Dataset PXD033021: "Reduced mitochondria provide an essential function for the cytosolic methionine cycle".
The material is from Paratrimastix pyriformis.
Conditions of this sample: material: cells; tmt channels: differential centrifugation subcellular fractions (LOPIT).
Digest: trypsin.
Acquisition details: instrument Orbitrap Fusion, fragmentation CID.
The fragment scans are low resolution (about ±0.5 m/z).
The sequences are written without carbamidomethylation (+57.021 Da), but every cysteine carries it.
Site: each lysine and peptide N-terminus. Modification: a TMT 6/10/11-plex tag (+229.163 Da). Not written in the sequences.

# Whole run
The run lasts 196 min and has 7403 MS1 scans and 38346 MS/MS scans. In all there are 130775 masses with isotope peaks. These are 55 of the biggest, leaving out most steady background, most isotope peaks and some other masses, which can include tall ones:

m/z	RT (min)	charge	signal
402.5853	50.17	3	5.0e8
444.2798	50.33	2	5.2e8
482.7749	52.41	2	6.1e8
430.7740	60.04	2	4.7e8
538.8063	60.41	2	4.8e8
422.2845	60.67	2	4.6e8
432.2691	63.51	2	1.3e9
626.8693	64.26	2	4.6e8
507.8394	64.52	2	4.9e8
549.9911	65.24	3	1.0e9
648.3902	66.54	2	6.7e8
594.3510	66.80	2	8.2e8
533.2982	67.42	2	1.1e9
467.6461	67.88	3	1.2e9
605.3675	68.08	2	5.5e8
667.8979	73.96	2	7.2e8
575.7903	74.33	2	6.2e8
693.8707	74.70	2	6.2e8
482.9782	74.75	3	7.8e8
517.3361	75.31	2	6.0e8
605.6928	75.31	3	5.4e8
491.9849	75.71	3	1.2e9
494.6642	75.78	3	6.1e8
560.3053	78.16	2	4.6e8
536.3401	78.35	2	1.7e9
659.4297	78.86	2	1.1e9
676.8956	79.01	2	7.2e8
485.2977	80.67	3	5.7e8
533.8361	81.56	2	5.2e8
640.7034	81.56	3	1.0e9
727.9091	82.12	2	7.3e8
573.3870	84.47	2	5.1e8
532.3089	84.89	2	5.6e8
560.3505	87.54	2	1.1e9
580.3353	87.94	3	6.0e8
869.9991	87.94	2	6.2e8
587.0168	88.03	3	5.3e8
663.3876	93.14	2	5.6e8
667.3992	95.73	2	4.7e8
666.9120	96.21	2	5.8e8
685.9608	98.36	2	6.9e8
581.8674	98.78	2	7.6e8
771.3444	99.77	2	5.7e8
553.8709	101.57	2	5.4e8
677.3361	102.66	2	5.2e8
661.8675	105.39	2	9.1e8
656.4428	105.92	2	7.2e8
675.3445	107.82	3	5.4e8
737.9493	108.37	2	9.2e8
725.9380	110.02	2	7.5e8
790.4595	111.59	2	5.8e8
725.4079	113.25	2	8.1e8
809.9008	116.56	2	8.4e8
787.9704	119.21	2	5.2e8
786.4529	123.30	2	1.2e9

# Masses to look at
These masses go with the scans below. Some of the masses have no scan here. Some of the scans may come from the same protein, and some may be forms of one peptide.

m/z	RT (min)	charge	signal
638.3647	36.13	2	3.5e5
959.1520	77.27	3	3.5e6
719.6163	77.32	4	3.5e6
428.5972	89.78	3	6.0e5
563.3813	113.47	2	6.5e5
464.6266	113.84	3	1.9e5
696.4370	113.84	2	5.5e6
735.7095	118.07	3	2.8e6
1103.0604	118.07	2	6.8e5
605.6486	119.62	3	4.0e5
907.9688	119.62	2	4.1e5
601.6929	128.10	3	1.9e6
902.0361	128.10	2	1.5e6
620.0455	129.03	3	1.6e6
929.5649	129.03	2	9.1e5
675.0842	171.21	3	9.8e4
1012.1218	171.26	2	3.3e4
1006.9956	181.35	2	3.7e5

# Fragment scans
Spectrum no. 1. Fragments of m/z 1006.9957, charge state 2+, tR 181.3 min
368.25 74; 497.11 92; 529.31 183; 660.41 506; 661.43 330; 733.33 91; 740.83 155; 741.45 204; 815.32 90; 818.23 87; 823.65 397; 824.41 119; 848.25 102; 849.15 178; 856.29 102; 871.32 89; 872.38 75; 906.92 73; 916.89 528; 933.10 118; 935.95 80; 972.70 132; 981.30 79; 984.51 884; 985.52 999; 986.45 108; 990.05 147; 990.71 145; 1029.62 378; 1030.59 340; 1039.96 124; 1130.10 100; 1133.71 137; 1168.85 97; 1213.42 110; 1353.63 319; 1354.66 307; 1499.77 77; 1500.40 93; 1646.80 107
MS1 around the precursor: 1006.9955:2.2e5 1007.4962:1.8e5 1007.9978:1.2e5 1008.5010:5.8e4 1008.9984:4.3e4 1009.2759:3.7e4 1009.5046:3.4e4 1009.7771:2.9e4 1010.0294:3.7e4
Putative peptide: GEIMPNIPQMSAFWY 90%
Protein: Maltose/maltodextrin-binding periplasmic protein (malE, P0AEX9, Escherichia coli)
Peaks accounted for: 368.25 y2 | 1029.62 y8 | 1353.63 y11 | 529.31 b3 | 660.41 b4 | 871.32 b6 | 984.51 b7 | 1354.66 y11 isotope

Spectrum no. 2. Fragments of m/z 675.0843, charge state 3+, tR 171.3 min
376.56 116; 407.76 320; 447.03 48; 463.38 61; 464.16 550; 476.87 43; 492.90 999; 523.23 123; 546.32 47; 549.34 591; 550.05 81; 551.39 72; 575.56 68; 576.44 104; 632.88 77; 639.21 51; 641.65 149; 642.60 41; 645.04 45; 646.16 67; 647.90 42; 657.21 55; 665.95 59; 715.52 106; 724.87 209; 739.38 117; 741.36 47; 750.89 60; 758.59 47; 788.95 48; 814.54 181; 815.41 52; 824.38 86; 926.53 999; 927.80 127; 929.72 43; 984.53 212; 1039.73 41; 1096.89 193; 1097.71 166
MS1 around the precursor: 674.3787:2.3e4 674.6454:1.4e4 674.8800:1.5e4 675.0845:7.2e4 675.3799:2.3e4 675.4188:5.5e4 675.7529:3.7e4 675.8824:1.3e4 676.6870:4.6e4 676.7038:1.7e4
Putative peptide: STALIVLGIPAIVELER 99%
Protein: Uncharacterized protein (PAPYR_4978, A0ABQ8UIW8)
Peaks accounted for: 546.32 y4 | 758.59 y6 | 926.53 y8 | 464.16 y8++ | 1039.73 y9 | 715.52 b5 | 814.54 b6 | 407.76 b6++ | 984.53 b8 | 492.90 b8++ | 739.38 b13++ | 741.36 y6-NH3 | 815.41 b6 isotope

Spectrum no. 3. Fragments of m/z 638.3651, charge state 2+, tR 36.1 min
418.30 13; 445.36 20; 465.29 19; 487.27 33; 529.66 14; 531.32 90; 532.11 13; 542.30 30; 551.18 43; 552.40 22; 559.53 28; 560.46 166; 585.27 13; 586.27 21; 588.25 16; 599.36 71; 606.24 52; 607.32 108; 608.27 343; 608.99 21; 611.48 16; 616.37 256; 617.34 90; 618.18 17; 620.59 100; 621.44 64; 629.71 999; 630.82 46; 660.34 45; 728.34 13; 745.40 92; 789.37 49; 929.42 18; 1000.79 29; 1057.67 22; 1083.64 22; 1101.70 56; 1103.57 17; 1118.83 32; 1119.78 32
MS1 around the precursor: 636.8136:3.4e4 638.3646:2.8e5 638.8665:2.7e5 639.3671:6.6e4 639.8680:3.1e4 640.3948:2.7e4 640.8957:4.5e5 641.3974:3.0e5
Putative peptide: TREELAATR 99%
Protein: E3 ubiquitin-protein ligase HECTD1 (PAPYR_8175, A0ABQ8UB54)
Peaks accounted for: 531.32 y5 | 660.34 y6 | 789.37 y7 | 487.27 b2 | 616.37 b3 | 745.40 b4 | 1101.70 b8 | 599.36 b3-NH3 | 728.34 b4-NH3 | 1083.64 b8-H2O | 629.71 precursor-H2O++ | 617.34 b3 isotope

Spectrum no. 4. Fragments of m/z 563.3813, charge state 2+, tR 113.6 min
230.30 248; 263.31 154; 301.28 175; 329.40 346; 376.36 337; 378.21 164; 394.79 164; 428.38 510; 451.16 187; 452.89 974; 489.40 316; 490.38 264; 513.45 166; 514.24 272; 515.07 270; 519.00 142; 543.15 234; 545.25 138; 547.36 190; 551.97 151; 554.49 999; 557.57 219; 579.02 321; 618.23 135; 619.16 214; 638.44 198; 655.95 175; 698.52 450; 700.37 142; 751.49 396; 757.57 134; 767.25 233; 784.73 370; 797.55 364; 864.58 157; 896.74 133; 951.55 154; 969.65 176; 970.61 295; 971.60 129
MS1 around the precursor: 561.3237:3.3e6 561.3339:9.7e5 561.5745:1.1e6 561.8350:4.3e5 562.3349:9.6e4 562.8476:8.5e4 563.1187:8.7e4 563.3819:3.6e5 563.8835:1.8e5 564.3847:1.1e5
Putative peptide: VVPLLISR 95%
Protein: 3'-5' exonuclease (PAPYR_5928, A0ABQ8ULK4)
Peaks accounted for: 698.52 y6 | 797.55 y7 | 329.40 b1 | 428.38 b2 | 638.44 b4 | 751.49 b5 | 864.58 b6 | 951.55 b7 | 301.28 a1 | 554.49 precursor-H2O++

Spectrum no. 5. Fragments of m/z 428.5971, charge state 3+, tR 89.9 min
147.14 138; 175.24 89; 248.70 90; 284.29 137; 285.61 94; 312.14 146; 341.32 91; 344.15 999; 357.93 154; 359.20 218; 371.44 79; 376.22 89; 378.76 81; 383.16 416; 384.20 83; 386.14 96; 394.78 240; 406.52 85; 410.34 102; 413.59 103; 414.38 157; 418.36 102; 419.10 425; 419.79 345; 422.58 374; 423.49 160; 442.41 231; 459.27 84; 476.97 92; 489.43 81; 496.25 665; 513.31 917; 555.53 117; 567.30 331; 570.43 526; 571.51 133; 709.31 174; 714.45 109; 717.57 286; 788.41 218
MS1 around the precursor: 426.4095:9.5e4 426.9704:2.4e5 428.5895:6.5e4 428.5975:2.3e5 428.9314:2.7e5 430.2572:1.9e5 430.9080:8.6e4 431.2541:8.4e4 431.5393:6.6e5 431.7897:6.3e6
Putative peptide: LVQFALAHR 99%
Protein: DUF2428 domain-containing protein (PAPYR_1217, A0ABQ8UUE0)
Peaks accounted for: 175.24 y1 | 312.14 y2 | 383.16 y3 | 496.25 y4 | 248.70 y4++ | 567.30 y5 | 284.29 y5++ | 714.45 y6 | 357.93 y6++ | 570.43 b3 | 359.20 b4++ | 788.41 b5 | 394.78 b5++ | 555.53 b8++ | 414.38 a2 | 442.41 b6-H2O++ or b2 | 422.58 precursor-H2O+++ | 384.20 y3 isotope | 571.51 b3 isotope

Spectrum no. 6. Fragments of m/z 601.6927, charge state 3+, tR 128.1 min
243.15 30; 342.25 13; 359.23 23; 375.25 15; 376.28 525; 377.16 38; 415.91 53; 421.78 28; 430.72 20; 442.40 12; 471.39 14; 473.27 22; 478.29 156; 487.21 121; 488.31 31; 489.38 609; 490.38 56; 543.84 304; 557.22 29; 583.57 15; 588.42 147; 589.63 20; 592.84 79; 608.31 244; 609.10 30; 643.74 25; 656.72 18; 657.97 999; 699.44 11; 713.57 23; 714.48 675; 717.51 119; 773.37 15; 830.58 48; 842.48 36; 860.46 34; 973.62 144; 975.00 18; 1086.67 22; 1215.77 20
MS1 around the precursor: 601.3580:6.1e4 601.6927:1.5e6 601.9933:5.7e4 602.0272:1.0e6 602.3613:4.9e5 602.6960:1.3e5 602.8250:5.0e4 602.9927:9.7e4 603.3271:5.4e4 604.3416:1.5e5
Putative peptide: NNVTDSIIEVIK 99%
Protein: Nucleoside diphosphate kinase (PAPYR_7175, A0ABQ8UDL7)
Peaks accounted for: 376.28 y1 | 489.38 y2 | 588.42 y3 | 717.51 y4 | 830.58 y5 | 415.91 y5++ | 557.22 b3 | 773.37 b5 | 860.46 b6 | 430.72 b6++ | 973.62 b7 | 487.21 b7++ | 1086.67 b8 | 543.84 b8++ | 1215.77 b9 | 608.31 b9++ | 657.97 b10++ | 714.48 b11++ | 471.39 y2-H2O | 842.48 b6-H2O | 421.78 b6-H2O++ | 478.29 b7-H2O++ | 377.16 y1 isotope | 490.38 y2 isotope

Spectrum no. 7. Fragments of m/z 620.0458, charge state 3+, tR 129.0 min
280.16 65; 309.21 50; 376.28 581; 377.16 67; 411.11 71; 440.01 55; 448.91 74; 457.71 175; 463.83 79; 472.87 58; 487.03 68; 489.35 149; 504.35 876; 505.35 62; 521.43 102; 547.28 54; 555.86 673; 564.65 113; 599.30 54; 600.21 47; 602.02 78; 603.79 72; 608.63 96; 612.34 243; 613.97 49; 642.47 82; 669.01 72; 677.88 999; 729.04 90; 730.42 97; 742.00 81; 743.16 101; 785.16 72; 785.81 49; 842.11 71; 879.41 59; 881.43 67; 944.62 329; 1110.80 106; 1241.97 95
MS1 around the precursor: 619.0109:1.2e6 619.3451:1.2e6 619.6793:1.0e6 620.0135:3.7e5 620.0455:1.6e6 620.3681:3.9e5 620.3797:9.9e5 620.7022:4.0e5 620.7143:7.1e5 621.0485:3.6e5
Putative peptide: WLITSNPSLIQK 99%
Protein: Parp8 protein (PAPYR_2539, A0ABQ8UPK0)
Peaks accounted for: 376.28 y1 | 504.35 y2 | 309.21 y3++ | 730.42 y4 | 457.71 y6++ | 608.63 y9++ | 642.47 b3 | 944.62 b6 | 472.87 b6++ | 521.43 b7++ | 564.65 b8++ | 1241.97 b9 | 677.88 b10++ | 742.00 b11++ | 448.91 y6-H2O++ | 463.83 b6-H2O++ | 555.86 b8-H2O++ | 612.34 b9-H2O++ | 669.01 b10-H2O++ | 377.16 y1 isotope | 505.35 y2 isotope

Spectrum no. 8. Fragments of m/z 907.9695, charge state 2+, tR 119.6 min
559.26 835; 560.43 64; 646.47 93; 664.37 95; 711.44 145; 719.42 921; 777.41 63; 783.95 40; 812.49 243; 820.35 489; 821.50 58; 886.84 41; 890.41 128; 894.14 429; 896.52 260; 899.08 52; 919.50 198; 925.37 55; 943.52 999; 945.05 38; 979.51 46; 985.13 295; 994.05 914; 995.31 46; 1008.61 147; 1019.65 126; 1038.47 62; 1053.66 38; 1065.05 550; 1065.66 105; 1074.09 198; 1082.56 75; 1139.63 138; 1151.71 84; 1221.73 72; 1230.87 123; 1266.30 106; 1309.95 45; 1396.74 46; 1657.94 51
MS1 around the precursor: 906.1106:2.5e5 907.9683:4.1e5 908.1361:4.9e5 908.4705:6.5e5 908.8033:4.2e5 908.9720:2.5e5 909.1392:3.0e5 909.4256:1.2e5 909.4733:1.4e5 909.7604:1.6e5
Putative peptide: GTFELLYQGECLR 90%
Protein: Uncharacterized protein (PAPYR_4640, A0ABQ8UJE6)
Peaks accounted for: 925.37 y7 | 1038.47 y8 | 1151.71 y9 | 664.37 b4 | 777.41 b5 | 890.41 b6 | 1053.66 b7 | 559.26 y4-H2O | 646.47 b4-H2O | 1221.73 b9-NH3 | 899.08 precursor-H2O++ | 560.43 y4-H2O isotope

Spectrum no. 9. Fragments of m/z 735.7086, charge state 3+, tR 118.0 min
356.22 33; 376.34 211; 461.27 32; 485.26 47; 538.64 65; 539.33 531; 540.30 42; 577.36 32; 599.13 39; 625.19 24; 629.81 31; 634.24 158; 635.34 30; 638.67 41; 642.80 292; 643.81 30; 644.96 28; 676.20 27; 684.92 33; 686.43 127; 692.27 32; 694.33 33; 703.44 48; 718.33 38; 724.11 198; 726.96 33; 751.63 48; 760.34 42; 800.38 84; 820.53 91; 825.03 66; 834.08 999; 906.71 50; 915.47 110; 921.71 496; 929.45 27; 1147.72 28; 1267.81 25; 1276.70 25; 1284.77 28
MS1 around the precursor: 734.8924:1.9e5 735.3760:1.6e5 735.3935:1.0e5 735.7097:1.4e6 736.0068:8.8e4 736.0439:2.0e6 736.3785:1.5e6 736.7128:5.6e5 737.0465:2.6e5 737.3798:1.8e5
Putative peptide: SIFDQTPEEENFYK 99%
Protein: Uncharacterized protein (PAPYR_4978, A0ABQ8UIW8)
Peaks accounted for: 376.34 y1 | 539.33 y2 | 686.43 y3 | 800.38 y4 | 929.45 y5 | 1284.77 y8 | 642.80 y8++ | 577.36 b3 | 820.53 b5 | 921.71 b6 | 1147.72 b8 | 1276.70 b9 | 703.44 b10++ | 760.34 b11++ | 834.08 b12++ | 915.47 b13++ | 629.81 b9-H2O++ | 694.33 b10-H2O++ | 825.03 b12-H2O++ | 634.24 y8-H2O++ or y8-NH3++ | 540.30 y2 isotope

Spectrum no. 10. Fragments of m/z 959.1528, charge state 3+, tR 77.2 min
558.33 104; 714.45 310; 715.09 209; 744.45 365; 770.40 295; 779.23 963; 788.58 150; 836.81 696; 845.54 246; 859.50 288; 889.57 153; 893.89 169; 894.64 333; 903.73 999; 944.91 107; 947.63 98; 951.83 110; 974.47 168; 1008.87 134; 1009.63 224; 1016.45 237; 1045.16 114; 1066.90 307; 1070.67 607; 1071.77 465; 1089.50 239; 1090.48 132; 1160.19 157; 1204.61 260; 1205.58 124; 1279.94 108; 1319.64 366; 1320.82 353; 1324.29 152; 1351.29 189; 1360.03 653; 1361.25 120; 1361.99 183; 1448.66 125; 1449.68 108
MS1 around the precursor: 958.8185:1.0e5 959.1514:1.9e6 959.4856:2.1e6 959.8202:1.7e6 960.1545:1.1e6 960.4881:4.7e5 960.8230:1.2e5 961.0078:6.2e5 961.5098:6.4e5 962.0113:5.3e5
Putative peptide: AQEADDDDDDEKPQGPLTTK 99%
Protein: Calcium-binding EF-hand family protein (PAPYR_10148, A0ABQ8U8A5)
Peaks accounted for: 788.58 y5 | 845.54 y6 | 1070.67 y8 | 714.45 y9++ | 779.23 y10++ | 836.81 y11++ | 1066.90 y15++ | 558.33 b3 | 744.45 b5 | 859.50 b6 | 974.47 b7 | 1089.50 b8 | 1204.61 b9 | 1319.64 b10 | 1448.66 b11 | 903.73 b12++ | 1016.45 b14++ | 951.83 y13++ or b13++ | 1071.77 y8 isotope | 1090.48 b8 isotope | 1205.58 b9 isotope | 1320.82 b10 isotope | 1449.68 b11 isotope

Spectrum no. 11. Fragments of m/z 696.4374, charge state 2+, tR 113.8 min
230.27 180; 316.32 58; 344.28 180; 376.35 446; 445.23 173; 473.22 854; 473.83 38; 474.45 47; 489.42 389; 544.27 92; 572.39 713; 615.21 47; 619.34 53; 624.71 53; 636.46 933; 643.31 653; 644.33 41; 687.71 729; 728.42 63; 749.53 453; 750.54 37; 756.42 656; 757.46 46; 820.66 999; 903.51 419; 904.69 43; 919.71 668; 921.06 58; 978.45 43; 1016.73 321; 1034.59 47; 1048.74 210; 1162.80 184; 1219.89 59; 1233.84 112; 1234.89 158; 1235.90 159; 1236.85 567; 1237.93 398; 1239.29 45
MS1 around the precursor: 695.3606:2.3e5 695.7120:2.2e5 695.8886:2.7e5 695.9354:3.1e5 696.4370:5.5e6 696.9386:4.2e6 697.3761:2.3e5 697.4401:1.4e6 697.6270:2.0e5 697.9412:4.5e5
Putative peptide: NEVAIFLK 99%
Protein: RRM domain-containing protein (PAPYR_634, A0ABQ8UU42)
Peaks accounted for: 376.35 y1 | 489.42 y2 | 636.46 y3 | 749.53 y4 | 820.66 y5 | 919.71 y6 | 1048.74 y7 | 344.28 b1 | 473.22 b2 | 572.39 b3 | 643.31 b4 | 756.42 b5 | 903.51 b6 | 1016.73 b7 | 619.34 y3-NH3 | 316.32 a1 | 445.23 a2 | 544.27 a3 | 728.42 a5 | 687.71 precursor-H2O++ | 644.33 b4 isotope | 750.54 y4 isotope | 757.46 b5 isotope | 904.69 b6 isotope

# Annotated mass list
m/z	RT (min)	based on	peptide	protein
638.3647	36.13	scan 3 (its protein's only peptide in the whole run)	TREELAATR	E3 ubiquitin-protein ligase HECTD1 (A0ABQ8UB54) (rests on one peptide)
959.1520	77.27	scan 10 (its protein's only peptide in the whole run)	AQEADDDDDDEKPQGPLTTK	Calcium-binding EF-hand family protein (A0ABQ8U8A5) (rests on one peptide)
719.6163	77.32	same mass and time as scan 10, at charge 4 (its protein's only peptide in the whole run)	AQEADDDDDDEKPQGPLTTK	Calcium-binding EF-hand family protein (A0ABQ8U8A5) (rests on one peptide)
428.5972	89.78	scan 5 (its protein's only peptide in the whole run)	LVQFALAHR	DUF2428 domain-containing protein (A0ABQ8UUE0) (rests on one peptide)
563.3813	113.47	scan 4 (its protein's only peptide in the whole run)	VVPLLISR	3'-5' exonuclease (A0ABQ8ULK4) (rests on one peptide)
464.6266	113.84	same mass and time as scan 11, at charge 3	NEVAIFLK	RRM domain-containing protein (A0ABQ8UU42)
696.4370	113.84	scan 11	NEVAIFLK	RRM domain-containing protein (A0ABQ8UU42)
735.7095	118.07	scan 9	SIFDQTPEEENFYK	Uncharacterized protein (A0ABQ8UIW8)
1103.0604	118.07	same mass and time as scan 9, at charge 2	SIFDQTPEEENFYK	Uncharacterized protein (A0ABQ8UIW8)
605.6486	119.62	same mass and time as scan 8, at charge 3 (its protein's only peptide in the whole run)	GTFELLYQGECLR	Uncharacterized protein (A0ABQ8UJE6) (rests on one peptide)
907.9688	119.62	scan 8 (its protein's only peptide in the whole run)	GTFELLYQGECLR	Uncharacterized protein (A0ABQ8UJE6) (rests on one peptide)
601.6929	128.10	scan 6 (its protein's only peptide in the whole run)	NNVTDSIIEVIK	Nucleoside diphosphate kinase (A0ABQ8UDL7) (rests on one peptide)
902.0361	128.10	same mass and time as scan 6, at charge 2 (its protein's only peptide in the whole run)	NNVTDSIIEVIK	Nucleoside diphosphate kinase (A0ABQ8UDL7) (rests on one peptide)
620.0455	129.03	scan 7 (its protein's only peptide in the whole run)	WLITSNPSLIQK	Parp8 protein (A0ABQ8UPK0) (rests on one peptide)
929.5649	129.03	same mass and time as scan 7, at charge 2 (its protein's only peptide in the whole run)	WLITSNPSLIQK	Parp8 protein (A0ABQ8UPK0) (rests on one peptide)
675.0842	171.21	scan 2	STALIVLGIPAIVELER	Uncharacterized protein (A0ABQ8UIW8)
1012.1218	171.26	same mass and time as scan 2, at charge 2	STALIVLGIPAIVELER	Uncharacterized protein (A0ABQ8UIW8)
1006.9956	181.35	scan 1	GEIMPNIPQMSAFWY	malE

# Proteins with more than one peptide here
- Scans 2 and 9: 2 peptides of Uncharacterized protein (PAPYR_4978, A0ABQ8UIW8). These scans cover residues 128-141 and 190-206 of its 224 residues.